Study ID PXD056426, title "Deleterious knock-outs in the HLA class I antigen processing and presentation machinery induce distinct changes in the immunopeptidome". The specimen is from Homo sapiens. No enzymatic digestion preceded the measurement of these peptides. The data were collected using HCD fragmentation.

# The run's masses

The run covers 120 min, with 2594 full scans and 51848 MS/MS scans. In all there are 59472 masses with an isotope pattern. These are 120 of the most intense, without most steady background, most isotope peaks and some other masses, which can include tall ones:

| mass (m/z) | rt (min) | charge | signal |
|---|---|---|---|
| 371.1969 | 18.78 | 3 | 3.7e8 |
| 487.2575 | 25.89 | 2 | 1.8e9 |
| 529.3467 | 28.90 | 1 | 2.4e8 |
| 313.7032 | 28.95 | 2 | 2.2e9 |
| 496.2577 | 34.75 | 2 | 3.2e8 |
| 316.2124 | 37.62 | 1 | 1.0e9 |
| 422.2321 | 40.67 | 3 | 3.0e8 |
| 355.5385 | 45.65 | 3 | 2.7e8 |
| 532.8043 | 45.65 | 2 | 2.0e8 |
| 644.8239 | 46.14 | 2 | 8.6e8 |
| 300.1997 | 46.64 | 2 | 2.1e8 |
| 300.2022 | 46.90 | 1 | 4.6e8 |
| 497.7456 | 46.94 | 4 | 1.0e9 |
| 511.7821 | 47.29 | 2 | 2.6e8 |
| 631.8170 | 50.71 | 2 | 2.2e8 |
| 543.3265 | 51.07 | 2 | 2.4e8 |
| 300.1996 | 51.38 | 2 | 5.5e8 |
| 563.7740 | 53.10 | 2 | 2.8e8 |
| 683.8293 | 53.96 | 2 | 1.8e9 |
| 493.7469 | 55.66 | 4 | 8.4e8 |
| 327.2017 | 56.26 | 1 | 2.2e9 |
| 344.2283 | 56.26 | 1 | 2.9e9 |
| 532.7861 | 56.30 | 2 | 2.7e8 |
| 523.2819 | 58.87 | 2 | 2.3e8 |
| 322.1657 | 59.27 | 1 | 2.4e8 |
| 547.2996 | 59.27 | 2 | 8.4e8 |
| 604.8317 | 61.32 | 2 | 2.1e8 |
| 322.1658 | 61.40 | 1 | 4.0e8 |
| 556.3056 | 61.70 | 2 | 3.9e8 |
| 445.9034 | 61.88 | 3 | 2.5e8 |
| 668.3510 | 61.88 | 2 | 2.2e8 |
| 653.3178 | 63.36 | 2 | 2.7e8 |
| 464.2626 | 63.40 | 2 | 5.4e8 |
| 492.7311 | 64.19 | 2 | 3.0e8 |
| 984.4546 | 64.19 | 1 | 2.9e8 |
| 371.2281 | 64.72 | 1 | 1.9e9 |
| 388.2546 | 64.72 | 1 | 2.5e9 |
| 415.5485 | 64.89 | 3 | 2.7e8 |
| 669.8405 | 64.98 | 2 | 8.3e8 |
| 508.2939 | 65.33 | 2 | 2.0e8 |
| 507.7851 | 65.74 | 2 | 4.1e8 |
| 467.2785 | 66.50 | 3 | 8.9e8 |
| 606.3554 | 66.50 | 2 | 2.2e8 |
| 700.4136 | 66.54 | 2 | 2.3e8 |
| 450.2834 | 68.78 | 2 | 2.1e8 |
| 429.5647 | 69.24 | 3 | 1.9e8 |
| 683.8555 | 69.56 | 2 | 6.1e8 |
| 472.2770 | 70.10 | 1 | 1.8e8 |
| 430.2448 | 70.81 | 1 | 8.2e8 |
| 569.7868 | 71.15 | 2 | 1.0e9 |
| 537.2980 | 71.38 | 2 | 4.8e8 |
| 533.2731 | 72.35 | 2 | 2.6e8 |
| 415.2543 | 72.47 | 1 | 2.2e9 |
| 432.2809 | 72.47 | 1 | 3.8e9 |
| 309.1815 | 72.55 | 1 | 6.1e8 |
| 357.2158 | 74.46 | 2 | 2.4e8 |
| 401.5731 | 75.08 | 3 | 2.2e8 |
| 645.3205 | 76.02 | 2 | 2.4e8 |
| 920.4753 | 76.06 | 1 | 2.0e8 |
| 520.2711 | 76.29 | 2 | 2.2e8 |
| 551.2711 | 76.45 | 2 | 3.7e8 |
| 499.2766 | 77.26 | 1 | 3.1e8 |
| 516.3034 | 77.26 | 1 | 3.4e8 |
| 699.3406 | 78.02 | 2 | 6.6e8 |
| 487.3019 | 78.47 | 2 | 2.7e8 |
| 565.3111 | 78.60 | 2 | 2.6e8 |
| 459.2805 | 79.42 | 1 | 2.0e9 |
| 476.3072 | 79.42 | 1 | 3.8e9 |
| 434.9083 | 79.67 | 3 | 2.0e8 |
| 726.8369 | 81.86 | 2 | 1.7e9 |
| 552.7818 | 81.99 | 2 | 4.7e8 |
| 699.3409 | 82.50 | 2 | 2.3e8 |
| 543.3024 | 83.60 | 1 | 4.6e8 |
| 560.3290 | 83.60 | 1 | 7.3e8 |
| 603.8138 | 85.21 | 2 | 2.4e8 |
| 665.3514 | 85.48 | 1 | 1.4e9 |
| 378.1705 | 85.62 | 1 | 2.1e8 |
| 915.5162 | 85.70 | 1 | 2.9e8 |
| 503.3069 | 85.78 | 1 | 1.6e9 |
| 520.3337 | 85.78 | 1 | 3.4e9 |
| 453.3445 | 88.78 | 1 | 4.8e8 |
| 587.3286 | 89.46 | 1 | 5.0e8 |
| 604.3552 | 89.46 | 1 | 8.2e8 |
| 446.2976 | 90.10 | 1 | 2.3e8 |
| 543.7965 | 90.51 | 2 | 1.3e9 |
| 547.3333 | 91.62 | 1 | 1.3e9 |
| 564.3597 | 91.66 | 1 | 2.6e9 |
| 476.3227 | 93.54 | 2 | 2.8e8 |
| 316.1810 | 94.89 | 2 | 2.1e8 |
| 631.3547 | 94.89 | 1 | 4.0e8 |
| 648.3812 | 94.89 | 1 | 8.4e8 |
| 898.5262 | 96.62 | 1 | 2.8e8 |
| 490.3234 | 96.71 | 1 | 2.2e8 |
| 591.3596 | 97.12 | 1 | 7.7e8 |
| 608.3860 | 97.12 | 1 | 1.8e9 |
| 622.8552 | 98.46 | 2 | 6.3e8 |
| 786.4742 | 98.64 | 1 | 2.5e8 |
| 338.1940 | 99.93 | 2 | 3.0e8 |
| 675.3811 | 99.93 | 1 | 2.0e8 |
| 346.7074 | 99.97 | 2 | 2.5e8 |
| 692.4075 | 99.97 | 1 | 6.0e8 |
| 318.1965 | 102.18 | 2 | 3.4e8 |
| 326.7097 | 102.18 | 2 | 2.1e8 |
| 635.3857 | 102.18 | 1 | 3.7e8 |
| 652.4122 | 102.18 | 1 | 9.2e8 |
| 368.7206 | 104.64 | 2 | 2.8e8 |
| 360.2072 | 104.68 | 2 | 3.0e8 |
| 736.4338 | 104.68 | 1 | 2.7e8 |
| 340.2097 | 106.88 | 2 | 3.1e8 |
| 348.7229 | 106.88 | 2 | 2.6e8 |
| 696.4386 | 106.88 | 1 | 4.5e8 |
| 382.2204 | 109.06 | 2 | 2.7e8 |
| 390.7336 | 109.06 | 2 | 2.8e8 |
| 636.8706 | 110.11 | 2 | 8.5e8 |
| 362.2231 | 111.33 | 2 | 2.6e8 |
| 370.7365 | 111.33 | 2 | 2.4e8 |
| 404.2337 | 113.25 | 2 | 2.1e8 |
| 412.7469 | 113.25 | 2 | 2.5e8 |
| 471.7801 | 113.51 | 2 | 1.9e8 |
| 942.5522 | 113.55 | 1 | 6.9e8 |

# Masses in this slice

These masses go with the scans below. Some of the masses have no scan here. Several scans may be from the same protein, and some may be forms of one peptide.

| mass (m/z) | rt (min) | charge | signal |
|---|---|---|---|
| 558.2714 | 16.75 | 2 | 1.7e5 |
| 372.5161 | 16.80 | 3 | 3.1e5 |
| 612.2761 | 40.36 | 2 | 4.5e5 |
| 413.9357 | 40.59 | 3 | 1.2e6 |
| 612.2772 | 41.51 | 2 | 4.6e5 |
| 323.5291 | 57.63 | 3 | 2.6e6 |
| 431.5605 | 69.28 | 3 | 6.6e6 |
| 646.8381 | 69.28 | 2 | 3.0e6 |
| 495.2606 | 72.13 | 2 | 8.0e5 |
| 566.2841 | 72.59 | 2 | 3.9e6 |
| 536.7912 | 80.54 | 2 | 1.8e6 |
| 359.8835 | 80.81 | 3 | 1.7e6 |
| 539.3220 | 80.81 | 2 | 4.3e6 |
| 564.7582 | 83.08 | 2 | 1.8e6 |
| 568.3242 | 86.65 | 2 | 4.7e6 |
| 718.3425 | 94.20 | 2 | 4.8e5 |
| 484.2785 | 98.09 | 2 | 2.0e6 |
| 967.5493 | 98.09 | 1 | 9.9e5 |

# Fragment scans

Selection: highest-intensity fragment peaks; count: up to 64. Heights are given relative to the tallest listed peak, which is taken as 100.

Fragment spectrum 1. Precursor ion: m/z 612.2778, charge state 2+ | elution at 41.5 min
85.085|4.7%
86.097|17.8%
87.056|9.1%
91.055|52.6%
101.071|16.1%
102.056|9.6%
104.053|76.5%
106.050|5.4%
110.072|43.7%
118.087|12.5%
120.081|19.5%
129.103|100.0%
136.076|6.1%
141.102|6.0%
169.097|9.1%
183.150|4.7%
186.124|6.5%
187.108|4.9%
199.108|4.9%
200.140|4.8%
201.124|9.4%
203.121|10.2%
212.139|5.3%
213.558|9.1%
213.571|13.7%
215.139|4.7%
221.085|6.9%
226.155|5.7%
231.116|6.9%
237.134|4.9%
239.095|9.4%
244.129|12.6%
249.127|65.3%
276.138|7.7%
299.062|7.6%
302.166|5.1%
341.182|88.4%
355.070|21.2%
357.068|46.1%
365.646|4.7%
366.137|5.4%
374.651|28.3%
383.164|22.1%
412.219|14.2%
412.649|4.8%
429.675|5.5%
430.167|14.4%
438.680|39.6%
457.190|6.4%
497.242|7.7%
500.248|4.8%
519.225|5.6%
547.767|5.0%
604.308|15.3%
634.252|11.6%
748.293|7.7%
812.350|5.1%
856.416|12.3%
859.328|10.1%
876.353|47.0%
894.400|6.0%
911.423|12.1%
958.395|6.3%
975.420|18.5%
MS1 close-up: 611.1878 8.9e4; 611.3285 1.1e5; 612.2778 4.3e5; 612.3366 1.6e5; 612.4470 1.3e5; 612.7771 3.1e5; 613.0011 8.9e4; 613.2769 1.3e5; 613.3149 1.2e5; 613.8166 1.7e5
Possible identities: {"KM[Oxidation]QDDNQVMV": "99%"}
Protein: DNA replication licensing factor MCM3 (MCM3, P25205)
Interpreted peaks:
118.09,y1+ +V
249.13,y2+ +M
276.14,b2+ +KM[Oxidation]
519.23,b4+ +QD
634.25,b5+ +D
748.29,b6+ +N
374.65,b6++
876.35,b7+ +Q
438.68,b7++
975.42,b8+ +V
231.12,y2-H2O+
212.14,b2-CH4SO+
365.65,b6-H2O++
366.14,b6-NH3++
812.35,b7-CH4SO+
859.33,b7-NH3+
429.68,b7-H2O++
430.17,b7-NH3++
911.42,b8-CH4SO+
958.40,b8-NH3+
87.06,Imm-N
101.07,Imm-Q
104.05,Imm-M

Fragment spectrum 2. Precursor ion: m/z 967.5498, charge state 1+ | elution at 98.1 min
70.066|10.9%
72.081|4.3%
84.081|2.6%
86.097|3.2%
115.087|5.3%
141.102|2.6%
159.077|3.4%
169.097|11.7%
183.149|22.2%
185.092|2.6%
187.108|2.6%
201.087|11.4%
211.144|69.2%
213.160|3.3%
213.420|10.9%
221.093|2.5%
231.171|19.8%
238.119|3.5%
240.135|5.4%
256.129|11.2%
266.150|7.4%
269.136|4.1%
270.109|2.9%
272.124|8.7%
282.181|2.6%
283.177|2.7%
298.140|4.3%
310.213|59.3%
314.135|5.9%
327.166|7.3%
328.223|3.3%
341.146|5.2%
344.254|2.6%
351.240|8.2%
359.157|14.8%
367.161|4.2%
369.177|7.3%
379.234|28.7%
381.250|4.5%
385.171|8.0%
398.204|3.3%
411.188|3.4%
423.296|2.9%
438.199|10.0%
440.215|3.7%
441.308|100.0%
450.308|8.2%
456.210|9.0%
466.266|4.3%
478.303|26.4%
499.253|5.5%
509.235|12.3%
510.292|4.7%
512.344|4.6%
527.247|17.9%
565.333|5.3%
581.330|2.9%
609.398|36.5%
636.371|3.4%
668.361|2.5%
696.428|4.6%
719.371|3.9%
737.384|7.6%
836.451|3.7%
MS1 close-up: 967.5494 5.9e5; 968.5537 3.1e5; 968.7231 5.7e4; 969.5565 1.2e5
Possible identities: {"AEASPAPLVL": "99%"}
Protein: Leucine-rich repeat and fibronectin type-III domain-containing protein 4 (LRFN4, Q6PJG9)
Interpreted peaks:
231.17,y2+ +VL
344.25,y3+ +L
441.31,y4+ +P
512.34,y5+ +A
609.40,y6+ +P
696.43,y7+ +S
201.09,b2+ +AE
272.12,b3+ +A
359.16,b4+ +S
456.21,b5+ +P
527.25,b6+ +A
737.38,b8+ +PL
836.45,b9+ +V
213.16,y2-H2O+
423.30,y4-H2O+
438.20,b5-H2O+
509.24,b6-H2O+
719.37,b8-H2O+
499.25,a6+
141.10,int. PA-CO
159.08,int. AS
169.10,int. PA
183.15,int. PL-CO
185.09,int. SP
211.14,int. PL
238.12,int. ASP-H2O
256.13,int. ASP
266.15,int. PAP
282.18,int. APL
310.21,int. PLV
327.17,int. ASPA
379.23,int. PAPL
381.25,int. APLV
385.17,int. EASP
478.30,int. PAPLV
70.07,Imm-P
72.08,Imm-V
86.10,Imm-L/I

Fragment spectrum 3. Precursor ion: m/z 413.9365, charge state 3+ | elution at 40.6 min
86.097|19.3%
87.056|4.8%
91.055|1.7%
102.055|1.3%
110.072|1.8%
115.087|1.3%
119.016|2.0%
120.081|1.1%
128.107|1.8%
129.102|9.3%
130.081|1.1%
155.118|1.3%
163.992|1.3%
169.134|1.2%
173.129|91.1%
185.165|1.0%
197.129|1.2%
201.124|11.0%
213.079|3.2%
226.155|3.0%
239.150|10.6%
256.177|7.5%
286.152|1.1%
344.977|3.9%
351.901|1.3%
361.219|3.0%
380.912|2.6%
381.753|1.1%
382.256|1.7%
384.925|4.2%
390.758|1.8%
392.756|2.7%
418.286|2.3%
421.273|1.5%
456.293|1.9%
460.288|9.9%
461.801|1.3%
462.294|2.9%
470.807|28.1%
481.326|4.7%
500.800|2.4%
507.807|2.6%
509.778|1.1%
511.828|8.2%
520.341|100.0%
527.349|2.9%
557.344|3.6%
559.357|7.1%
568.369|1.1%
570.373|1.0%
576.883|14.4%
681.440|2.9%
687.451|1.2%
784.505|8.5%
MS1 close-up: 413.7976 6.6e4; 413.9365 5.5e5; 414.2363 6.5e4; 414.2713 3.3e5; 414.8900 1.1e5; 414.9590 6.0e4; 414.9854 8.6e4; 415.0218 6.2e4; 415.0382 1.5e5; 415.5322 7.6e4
Possible identities: {"SLVRPKVVRSV": "99%"}
Protein: DNA replication licensing factor MCM3 (MCM3, P25205)
Interpreted peaks:
361.22,y3+ +RSV
460.29,y4+ +V
559.36,y5+ +V
687.45,y6+ +K
784.51,y7+ +P
392.76,y7++
470.81,y8++ +R
520.34,y9++ +V
576.88,y10++ +L
384.93,y10+++
201.12,b2+ +SL
456.29,b4+ +VR
681.44,b6+ +PK
390.76,b7++ +V
461.80,y8-H2O++
462.29,y8-NH3++
511.83,y9-NH3++
568.37,y10-NH3++
381.75,b7-H2O++
173.13,a2+
226.16,int. PK
256.18,int. VR
382.26,int. RPK
481.33,int. VRPK
86.10,Imm-L/I

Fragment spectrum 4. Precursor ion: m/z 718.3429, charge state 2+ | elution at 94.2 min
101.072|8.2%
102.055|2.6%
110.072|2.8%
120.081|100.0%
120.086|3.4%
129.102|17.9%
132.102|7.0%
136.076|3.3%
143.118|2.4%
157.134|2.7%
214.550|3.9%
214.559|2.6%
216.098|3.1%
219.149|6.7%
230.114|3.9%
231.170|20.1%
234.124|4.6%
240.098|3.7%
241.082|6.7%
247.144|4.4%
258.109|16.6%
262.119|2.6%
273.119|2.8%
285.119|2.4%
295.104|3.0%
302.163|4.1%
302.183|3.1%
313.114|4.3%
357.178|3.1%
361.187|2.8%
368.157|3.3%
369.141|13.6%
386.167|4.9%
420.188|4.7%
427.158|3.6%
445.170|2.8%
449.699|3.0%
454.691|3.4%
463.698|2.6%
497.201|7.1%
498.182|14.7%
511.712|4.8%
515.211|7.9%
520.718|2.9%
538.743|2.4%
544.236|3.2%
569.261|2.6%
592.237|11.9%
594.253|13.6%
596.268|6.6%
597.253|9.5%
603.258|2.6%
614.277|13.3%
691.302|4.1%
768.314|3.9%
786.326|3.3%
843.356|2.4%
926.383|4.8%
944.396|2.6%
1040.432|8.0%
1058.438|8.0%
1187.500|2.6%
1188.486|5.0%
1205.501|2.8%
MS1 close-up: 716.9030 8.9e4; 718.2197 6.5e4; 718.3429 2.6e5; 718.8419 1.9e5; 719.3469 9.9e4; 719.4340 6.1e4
Possible identities: {"QEQEVGDGTNFVL": "99%"}
Protein: T-complex protein 1 subunit theta (CCT8, P50990)
Interpreted peaks:
132.10,y1+ +L
231.17,y2+ +V
258.11,b2+ +QE
386.17,b3+ +Q
515.21,b4+ +E
614.28,b5+ +V
786.33,b7+ +GD
843.36,b8+ +G
944.40,b9+ +T
1058.44,b10+ +N
1205.50,b11+ +F
240.10,b2-H2O+
241.08,b2-NH3+
368.16,b3-H2O+
369.14,b3-NH3+
497.20,b4-H2O+
498.18,b4-NH3+
596.27,b5-H2O+
597.25,b5-NH3+
768.31,b7-H2O+
926.38,b9-H2O+
1040.43,b10-H2O+
1187.50,b11-H2O+
1188.49,b11-NH3+
101.07,a1+
230.11,a2+
216.10,int. TN
219.15,int. FV-CO
234.12,int. NF-CO
247.14,int. FV
262.12,int. NF
273.12,int. GTN
357.18,int. QEV
361.19,int. NFV
420.19,int. GTNF
102.06,Imm-E
120.08,Imm-F

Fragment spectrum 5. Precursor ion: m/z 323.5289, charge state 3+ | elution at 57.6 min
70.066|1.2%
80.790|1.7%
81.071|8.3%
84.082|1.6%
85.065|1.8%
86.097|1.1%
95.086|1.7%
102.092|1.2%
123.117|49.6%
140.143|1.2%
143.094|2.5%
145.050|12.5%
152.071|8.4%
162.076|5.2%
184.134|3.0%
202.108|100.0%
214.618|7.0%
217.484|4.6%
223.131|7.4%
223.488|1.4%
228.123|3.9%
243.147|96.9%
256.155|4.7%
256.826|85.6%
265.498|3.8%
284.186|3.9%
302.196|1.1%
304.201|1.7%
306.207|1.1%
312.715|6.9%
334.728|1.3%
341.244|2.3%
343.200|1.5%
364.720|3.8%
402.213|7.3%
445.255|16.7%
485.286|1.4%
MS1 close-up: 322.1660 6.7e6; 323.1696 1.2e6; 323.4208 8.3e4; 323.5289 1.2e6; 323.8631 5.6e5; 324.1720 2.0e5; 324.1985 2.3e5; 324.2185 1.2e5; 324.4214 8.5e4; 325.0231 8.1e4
Possible identities: unassigned

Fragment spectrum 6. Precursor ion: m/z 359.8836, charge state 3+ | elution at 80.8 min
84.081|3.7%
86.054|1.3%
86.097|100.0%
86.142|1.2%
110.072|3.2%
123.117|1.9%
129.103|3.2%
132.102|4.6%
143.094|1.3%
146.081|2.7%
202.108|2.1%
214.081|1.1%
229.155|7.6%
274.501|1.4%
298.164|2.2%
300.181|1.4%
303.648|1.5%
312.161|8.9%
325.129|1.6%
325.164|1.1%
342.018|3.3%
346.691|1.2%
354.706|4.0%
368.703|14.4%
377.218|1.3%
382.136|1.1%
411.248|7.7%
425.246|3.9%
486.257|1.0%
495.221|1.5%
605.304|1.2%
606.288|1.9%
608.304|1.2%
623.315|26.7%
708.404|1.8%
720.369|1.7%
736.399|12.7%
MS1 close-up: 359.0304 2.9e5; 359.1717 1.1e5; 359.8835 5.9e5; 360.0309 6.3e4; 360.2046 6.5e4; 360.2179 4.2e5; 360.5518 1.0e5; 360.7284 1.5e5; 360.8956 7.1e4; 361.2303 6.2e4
Possible identities: {"KLDEHIIPL": "99%"}
Protein: Tubulin polyglutamylase complex subunit 2 (TPGS2, Q68CL5)
Interpreted peaks:
132.10,y1+ +L
229.16,y2+ +P
486.26,b4+
623.32,b5+ +H
312.16,b5++
736.40,b6+ +I
368.70,b6++
425.25,b7++ +I
605.30,b5-H2O+
606.29,b5-NH3+
303.65,b5-NH3++
708.40,a6+
382.14,int. DEH
495.22,int. LDEH
84.08,Imm-K-NH3
86.10,Imm-L/I
110.07,Imm-H

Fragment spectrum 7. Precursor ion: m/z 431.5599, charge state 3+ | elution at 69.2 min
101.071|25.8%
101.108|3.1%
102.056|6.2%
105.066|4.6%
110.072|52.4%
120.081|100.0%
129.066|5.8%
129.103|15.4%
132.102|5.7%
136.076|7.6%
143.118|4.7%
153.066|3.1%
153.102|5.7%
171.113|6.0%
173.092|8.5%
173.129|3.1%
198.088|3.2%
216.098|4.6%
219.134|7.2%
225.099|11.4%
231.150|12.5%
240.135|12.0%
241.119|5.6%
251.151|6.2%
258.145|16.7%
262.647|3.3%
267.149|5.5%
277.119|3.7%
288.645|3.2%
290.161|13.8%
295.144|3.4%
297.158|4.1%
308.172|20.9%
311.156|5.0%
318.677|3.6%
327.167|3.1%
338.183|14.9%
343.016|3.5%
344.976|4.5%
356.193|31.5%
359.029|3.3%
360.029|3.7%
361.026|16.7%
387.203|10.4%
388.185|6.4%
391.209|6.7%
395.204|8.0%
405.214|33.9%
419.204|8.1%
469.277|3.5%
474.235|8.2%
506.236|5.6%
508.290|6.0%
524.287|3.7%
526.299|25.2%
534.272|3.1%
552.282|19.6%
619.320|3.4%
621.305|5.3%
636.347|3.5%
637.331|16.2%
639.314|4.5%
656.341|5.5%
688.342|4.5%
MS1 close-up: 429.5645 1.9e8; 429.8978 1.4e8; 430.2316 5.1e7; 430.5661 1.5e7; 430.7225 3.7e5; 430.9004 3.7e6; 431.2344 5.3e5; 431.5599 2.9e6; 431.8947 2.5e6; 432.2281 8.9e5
Possible identities: {"KEFFSQGIHSL": "99%"}
Protein: E3 ubiquitin-protein ligase listerin (LTN1, O94822)
Interpreted peaks:
132.10,y1+ +L
219.13,y2+ +S
356.19,y3+ +H
469.28,y4+ +I
526.30,y5+ +G
258.15,b2+ +KE
405.21,b3+ +F
552.28,b4+ +F
639.31,b5+ +S
338.18,y3-H2O+
508.29,y5-H2O+
636.35,y6-H2O+
637.33,y6-NH3+
318.68,y6-H2O++
240.14,b2-H2O+
241.12,b2-NH3+
387.20,b3-H2O+
388.19,b3-NH3+
534.27,b4-H2O+
621.31,b5-H2O+
311.16,b5-H2O++
101.11,a1+
524.29,a4+
143.12,int. GI-CO
171.11,int. GI
198.09,int. SQ-H2O
216.10,int. SQ
225.10,int. HS
251.15,int. IH
267.15,int. FF-CO
277.12,int. EF
295.14,int. FF
308.17,int. GIH
395.20,int. GIHS
101.07,Imm-Q
102.06,Imm-E
110.07,Imm-H
120.08,Imm-F

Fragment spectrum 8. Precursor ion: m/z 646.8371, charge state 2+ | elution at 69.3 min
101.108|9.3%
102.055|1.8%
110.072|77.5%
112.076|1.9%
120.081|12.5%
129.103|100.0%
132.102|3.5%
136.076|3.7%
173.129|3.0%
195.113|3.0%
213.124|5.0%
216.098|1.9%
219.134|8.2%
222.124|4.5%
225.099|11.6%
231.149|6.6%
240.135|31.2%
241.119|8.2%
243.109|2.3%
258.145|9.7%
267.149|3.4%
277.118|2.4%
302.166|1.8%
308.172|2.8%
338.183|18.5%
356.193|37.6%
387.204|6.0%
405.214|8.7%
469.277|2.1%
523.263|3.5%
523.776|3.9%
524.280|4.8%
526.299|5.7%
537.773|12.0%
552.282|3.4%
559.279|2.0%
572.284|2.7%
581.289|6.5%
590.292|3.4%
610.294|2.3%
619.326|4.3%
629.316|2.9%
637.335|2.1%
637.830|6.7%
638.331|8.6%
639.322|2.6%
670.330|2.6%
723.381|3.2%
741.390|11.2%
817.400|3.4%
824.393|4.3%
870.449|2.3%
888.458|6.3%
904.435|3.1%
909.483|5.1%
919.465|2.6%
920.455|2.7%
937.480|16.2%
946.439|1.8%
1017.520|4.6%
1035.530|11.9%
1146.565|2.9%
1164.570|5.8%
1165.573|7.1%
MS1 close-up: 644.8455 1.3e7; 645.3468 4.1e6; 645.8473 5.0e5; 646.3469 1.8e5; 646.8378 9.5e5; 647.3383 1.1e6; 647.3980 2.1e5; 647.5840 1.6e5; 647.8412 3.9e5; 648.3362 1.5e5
Same neutral mass as scan 7, in a different charge state and at about the same time. The peaks in common include scan 7's b2+, b3+, b4+, y1+, y2+, y3+, y4+ and y5+.
Possible identities: {"KEFFSQGIHSL": "99%"}
Protein: E3 ubiquitin-protein ligase listerin (LTN1, O94822)
Interpreted peaks:
132.10,y1+ +L
219.13,y2+ +S
356.19,y3+ +H
469.28,y4+ +I
526.30,y5+ +G
741.39,y7+ +SQ
888.46,y8+ +F
1035.53,y9+ +F
1164.57,y10+ +E
258.15,b2+ +KE
405.21,b3+ +F
552.28,b4+ +F
824.39,b7+ +SQG
937.48,b8+ +I
537.77,b9++ +H
581.29,b10++ +S
338.18,y3-H2O+
637.34,y6-NH3+
723.38,y7-H2O+
870.45,y8-H2O+
1017.52,y9-H2O+
1146.57,y10-H2O+
240.14,b2-H2O+
241.12,b2-NH3+
387.20,b3-H2O+
919.47,b8-H2O+
920.46,b8-NH3+
572.28,b10-H2O++
101.11,a1+
909.48,a8+
637.83,parent-H2O++
216.10,int. SQ
225.10,int. HS
277.12,int. EF
308.17,int. GIH
102.06,Imm-E
110.07,Imm-H
120.08,Imm-F
638.33,parent-H2O++ 13C
1165.57,y10+ 13C

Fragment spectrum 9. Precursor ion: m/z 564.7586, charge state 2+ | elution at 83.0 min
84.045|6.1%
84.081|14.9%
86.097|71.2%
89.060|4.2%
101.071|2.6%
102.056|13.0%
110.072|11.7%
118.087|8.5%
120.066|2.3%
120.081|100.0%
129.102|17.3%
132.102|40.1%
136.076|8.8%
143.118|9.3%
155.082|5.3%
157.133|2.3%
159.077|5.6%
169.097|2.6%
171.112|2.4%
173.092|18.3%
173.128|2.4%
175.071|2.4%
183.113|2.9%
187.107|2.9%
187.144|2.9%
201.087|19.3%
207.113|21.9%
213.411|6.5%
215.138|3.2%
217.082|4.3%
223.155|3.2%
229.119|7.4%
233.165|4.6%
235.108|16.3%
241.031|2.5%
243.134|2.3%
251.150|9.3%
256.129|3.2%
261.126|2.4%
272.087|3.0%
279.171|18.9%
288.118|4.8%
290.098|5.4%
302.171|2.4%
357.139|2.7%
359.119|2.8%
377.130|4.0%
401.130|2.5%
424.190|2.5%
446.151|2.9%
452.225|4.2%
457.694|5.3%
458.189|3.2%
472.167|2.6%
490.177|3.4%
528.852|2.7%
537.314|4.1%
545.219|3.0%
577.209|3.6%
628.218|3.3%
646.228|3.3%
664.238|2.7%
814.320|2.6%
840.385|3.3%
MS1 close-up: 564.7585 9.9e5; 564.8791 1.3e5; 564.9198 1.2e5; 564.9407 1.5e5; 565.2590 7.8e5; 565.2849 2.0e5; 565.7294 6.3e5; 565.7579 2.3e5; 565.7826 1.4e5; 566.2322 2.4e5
Possible identities: {"AESSDSSVSFI": "99%"}
Protein: E3 ubiquitin-protein ligase listerin (LTN1, O94822)
Interpreted peaks:
132.10,y1+ +I
279.17,y2+ +F
201.09,b2+ +AE
288.12,b3+ +S
490.18,b5+ +SD
577.21,b6+ +S
664.24,b7+ +S
357.14,b4-H2O+
472.17,b5-H2O+
646.23,b7-H2O+
173.09,a2+
169.10,int. SV-H2O
175.07,int. SS
187.11,int. SV
207.11,int. SF-CO
217.08,int. ES
235.11,int. SF
272.09,int. SSD-H2O
290.10,int. SSD
377.13,int. SSDS
84.05,Imm-E-H2O
86.10,Imm-L/I
102.06,Imm-E
120.08,Imm-F

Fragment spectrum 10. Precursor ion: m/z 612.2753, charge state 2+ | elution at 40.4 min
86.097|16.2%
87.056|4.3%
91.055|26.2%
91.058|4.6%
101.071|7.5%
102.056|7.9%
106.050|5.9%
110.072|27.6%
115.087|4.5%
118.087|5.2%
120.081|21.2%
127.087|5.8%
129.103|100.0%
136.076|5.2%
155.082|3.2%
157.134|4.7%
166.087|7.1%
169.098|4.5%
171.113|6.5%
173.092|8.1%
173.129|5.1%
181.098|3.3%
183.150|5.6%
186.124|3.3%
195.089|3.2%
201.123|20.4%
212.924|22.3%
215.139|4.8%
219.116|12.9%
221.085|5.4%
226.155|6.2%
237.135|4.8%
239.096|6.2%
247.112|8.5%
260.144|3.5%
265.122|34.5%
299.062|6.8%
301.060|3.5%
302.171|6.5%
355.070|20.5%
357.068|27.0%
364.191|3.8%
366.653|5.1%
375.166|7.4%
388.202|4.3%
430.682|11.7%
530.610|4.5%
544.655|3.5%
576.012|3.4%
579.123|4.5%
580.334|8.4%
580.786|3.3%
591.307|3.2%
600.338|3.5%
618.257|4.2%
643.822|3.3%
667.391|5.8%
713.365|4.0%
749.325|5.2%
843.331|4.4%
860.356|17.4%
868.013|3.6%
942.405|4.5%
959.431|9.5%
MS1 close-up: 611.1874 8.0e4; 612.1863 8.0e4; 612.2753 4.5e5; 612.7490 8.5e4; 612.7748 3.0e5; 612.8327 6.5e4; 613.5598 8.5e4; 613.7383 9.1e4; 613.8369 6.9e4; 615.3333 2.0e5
Possible identities: {"KMQDDNQVM[Oxidation]V": "99%"}
Protein: DNA replication licensing factor MCM3 (MCM3, P25205)
Interpreted peaks:
118.09,y1+ +V
265.12,y2+ +M[Oxidation]
364.19,y3+ +V
260.14,b2+ +KM
388.20,b3+ +Q
618.26,b5+ +DD
366.65,b6++ +N
860.36,b7+ +Q
430.68,b7++
959.43,b8+ +V
201.12,y2-CH4SO+
247.11,y2-H2O+
843.33,b7-NH3+
942.41,b8-NH3+
87.06,Imm-N
101.07,Imm-Q

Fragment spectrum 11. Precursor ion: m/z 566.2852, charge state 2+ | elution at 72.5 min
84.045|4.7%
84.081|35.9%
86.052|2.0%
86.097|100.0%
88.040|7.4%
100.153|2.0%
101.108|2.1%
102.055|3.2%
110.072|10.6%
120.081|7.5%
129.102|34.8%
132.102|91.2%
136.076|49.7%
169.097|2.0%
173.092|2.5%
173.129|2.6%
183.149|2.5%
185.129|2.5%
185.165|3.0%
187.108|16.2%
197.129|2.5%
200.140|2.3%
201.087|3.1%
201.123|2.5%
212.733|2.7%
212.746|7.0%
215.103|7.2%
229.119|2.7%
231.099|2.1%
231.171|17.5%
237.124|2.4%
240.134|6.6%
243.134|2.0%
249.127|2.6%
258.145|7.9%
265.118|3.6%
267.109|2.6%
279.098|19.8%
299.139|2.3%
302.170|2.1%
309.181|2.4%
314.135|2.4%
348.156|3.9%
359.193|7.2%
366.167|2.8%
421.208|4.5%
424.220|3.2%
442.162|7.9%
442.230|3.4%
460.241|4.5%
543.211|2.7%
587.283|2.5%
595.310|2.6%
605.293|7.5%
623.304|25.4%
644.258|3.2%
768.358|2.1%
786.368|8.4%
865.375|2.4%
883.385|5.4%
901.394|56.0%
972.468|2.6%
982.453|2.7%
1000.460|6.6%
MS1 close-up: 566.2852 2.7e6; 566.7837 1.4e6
Possible identities: {"KETTYYDVL": "99%"}
Protein: DnaJ homolog subfamily A member 1 (DNAJA1, P31689)
Interpreted peaks:
132.10,y1+ +L
231.17,y2+ +V
258.15,b2+ +KE
359.19,b3+ +T
460.24,b4+ +T
623.30,b5+ +Y
786.37,b6+ +Y
901.39,b7+ +D
1000.46,b8+ +V
240.13,b2-H2O+
442.23,b4-H2O+
605.29,b5-H2O+
768.36,b6-H2O+
883.39,b7-H2O+
982.45,b8-H2O+
101.11,a1+
595.31,a5+
972.47,a8+
187.11,int. DV-CO
215.10,int. DV
231.10,int. ET
237.12,int. TY-CO
265.12,int. TY
279.10,int. YD
348.16,int. TTY-H2O
366.17,int. TTY
442.16,int. YYD
543.21,int. TYYD
84.05,Imm-E-H2O
84.08,Imm-K-NH3
86.10,Imm-L/I
88.04,Imm-D
102.06,Imm-E
136.08,Imm-Y

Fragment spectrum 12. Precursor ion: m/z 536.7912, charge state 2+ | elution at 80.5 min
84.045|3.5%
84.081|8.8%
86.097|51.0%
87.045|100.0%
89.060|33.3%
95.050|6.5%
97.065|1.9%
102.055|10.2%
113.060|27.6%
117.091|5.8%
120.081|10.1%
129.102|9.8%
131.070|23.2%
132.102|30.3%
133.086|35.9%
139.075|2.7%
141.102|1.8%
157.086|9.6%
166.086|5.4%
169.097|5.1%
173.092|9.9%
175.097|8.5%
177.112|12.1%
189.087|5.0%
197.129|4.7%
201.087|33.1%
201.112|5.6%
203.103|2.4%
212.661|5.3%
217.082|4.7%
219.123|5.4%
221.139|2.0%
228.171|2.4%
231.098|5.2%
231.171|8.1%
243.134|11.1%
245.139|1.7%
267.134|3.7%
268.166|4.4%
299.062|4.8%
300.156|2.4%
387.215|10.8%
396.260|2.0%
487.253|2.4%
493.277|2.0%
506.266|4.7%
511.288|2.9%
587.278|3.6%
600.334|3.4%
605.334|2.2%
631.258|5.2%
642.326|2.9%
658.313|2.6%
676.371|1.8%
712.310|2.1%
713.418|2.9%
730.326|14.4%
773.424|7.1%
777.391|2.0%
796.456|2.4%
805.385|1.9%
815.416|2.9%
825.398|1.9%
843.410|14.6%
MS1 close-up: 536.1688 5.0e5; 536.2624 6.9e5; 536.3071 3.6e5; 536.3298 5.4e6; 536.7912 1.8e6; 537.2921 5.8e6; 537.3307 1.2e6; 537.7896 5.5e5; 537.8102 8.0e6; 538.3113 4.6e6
Possible identities: {"AEVPAVKDML": "99%"}
Protein: T-complex protein 1 subunit theta (CCT8, P50990)
Interpreted peaks:
132.10,y1+ +L
506.27,y4+ +KDM
605.33,y5+ +V
676.37,y6+ +A
773.42,y7+ +P
387.22,y7++
201.09,b2+ +AE
300.16,b3+ +V
173.09,a2+
268.17,int. VPA
396.26,int. PAVK
511.29,int. PAVKD
642.33,int. PAVKDM
84.05,Imm-E-H2O
84.08,Imm-K-NH3
86.10,Imm-L/I
102.06,Imm-E

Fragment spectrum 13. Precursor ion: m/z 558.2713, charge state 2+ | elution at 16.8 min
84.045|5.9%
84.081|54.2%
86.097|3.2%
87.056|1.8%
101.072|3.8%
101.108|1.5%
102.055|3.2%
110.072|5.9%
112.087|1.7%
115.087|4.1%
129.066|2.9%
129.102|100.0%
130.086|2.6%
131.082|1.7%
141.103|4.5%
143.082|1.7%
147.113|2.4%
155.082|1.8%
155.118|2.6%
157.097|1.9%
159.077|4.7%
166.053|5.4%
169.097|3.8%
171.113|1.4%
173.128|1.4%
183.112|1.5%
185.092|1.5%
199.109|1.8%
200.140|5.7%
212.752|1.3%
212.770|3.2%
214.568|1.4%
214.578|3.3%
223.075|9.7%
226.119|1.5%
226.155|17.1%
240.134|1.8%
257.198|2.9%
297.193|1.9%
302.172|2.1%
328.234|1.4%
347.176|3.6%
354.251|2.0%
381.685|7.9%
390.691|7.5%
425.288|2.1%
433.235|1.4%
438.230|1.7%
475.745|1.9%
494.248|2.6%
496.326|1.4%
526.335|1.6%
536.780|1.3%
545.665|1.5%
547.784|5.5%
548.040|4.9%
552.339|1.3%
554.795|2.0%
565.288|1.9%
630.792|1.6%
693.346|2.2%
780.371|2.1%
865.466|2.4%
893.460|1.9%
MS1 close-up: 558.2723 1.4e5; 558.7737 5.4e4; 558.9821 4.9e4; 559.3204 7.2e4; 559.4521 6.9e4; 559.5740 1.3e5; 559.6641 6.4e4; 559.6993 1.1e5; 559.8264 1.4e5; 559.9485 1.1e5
Possible identities: {"REAHAQSIGM[Oxidation]": "99%"}
Protein: DNA replication licensing factor MCM3 (MCM3, P25205)
Interpreted peaks:
166.05,y1+ +M[Oxidation]
223.08,y2+ +G
494.25,b4+
565.29,b5+ +A
693.35,b6+ +Q
347.18,b6++
780.37,b7+ +S
390.69,b7++
893.46,b8+ +I
475.75,b9++ +G
159.08,y2-CH4SO+
381.69,b7-H2O++
438.23,b8-H2O++
865.47,a8+
84.05,Imm-E-H2O
86.10,Imm-L/I
101.07,Imm-Q
102.06,Imm-E
110.07,Imm-H
112.09,Imm-R-NH3

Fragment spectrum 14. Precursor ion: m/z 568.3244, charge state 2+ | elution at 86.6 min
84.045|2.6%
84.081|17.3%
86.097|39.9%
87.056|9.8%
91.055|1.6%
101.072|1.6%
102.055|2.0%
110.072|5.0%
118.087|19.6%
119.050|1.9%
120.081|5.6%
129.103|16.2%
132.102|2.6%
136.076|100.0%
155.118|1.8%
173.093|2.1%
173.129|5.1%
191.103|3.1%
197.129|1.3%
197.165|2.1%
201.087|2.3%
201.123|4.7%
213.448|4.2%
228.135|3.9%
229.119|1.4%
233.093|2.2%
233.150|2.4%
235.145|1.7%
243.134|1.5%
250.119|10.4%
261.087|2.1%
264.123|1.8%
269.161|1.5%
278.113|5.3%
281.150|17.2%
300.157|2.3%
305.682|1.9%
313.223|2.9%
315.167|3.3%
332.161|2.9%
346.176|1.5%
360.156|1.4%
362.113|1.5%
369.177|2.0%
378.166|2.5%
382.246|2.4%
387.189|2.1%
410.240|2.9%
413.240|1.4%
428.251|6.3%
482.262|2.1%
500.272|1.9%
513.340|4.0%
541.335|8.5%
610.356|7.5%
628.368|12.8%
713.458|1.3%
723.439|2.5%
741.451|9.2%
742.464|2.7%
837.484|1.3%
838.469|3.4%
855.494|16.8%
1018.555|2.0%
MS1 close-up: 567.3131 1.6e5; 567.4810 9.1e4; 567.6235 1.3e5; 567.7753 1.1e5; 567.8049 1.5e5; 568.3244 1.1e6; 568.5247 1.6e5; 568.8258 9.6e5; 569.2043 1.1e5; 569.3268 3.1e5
Possible identities: {"KLADISINYV": "99%"}
Protein: E3 ubiquitin-protein ligase listerin (LTN1, O94822)
Interpreted peaks:
118.09,y1+ +V
281.15,y2+ +Y
313.22,b3+ +KLA
428.25,b4+ +D
541.34,b5+ +I
628.37,b6+ +S
741.45,b7+ +I
855.49,b8+ +N
1018.56,b9+ +Y
378.17,y3-NH3+
410.24,b4-H2O+
610.36,b6-H2O+
305.68,b6-H2O++
723.44,b7-H2O+
837.48,b8-H2O+
838.47,b8-NH3+
513.34,a5+
713.46,a7+
173.13,int. IS-CO
201.12,int. IS
228.14,int. IN
229.12,int. DI
250.12,int. NY-CO
278.11,int. NY
300.16,int. LAD
315.17,int. SIN
387.19,int. ADIS
413.24,int. LADI
84.08,Imm-K-NH3
86.10,Imm-L/I
87.06,Imm-N
136.08,Imm-Y

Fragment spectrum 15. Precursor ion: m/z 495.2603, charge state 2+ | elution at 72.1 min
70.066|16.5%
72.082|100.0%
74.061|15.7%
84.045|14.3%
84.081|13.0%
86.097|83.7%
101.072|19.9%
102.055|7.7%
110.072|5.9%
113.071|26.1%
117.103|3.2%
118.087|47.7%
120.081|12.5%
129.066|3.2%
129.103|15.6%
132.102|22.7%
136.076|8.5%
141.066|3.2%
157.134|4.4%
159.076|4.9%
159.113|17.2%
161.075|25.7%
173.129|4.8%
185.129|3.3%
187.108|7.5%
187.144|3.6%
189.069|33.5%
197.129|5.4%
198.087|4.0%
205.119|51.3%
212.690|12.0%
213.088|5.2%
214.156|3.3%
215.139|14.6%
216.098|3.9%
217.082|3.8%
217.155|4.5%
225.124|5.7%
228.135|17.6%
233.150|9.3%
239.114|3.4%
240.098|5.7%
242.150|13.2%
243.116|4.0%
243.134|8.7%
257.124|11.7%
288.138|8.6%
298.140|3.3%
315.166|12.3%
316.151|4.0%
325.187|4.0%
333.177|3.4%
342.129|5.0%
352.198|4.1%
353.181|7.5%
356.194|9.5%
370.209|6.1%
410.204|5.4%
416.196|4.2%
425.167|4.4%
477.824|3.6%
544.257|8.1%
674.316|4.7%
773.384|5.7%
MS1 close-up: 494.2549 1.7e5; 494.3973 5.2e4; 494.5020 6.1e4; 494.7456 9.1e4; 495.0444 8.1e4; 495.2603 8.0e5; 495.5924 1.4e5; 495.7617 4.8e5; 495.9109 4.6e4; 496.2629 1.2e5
Possible identities: {"GMVQQIQSV": "99%"}
Protein: DnaJ homolog subfamily A member 1 (DNAJA1, P31689)
Interpreted peaks:
118.09,y1+ +V
205.12,y2+ +S
333.18,y3+ +Q
189.07,b2+ +GM
288.14,b3+ +V
416.20,b4+ +Q
544.26,b5+ +Q
187.11,y2-H2O+
315.17,y3-H2O+
316.15,y3-NH3+
161.08,a2+
198.09,int. QS-H2O
214.16,int. QI-CO
216.10,int. QS
228.14,int. VQ
242.15,int. QI
257.12,int. QQ
356.19,int. VQQ
370.21,int. QQI
72.08,Imm-V
84.05,Imm-Q-NH3
86.10,Imm-L/I
101.07,Imm-Q

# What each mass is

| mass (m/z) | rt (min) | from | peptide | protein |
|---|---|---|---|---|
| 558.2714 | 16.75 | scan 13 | REAHAQSIGM[Oxidation] | MCM3 |
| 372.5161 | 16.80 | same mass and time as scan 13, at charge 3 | REAHAQSIGM[Oxidation] | MCM3 |
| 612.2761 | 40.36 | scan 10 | KMQDDNQVM[Oxidation]V | MCM3 |
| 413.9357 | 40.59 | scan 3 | SLVRPKVVRSV | MCM3 |
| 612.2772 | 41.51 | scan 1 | KM[Oxidation]QDDNQVMV | MCM3 |
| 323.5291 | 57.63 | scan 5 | unlabelled | - |
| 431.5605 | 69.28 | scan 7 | KEFFSQGIHSL | LTN1 |
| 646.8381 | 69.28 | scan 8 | KEFFSQGIHSL | LTN1 |
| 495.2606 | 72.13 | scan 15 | GMVQQIQSV | DNAJA1 |
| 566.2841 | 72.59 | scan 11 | KETTYYDVL | DNAJA1 |
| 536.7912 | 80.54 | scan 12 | AEVPAVKDML | CCT8 |
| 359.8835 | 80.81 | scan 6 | KLDEHIIPL | TPGS2 |
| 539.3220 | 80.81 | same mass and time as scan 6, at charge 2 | KLDEHIIPL | TPGS2 |
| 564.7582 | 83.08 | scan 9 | AESSDSSVSFI | LTN1 |
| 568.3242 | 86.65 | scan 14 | KLADISINYV | LTN1 |
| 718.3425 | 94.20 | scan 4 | QEQEVGDGTNFVL | CCT8 |
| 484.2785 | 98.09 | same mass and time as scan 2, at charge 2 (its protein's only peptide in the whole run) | AEASPAPLVL | LRFN4 (rests on one peptide) |
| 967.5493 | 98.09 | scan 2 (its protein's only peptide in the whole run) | AEASPAPLVL | LRFN4 (rests on one peptide) |

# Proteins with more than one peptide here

- Scans 1, 3, 10 and 13: 3 peptides of DNA replication licensing factor MCM3 (MCM3, P25205). These scans cover residues 135-145, 756-765 and 791-800 of its 808 residues.
- Scans 4 and 12: 2 peptides of T-complex protein 1 subunit theta (CCT8, P50990). These scans cover residues 93-105 and 484-493 of its 548 residues.
- Scans 7, 8, 9 and 14: 3 peptides of E3 ubiquitin-protein ligase listerin (LTN1, O94822). These scans cover residues 596-605, 813-823 and 1308-1318 of its 1766 residues.
- Scans 11 and 15: 2 peptides of DnaJ homolog subfamily A member 1 (DNAJA1, P31689). These scans cover residues 3-11 and 168-176 of its 397 residues.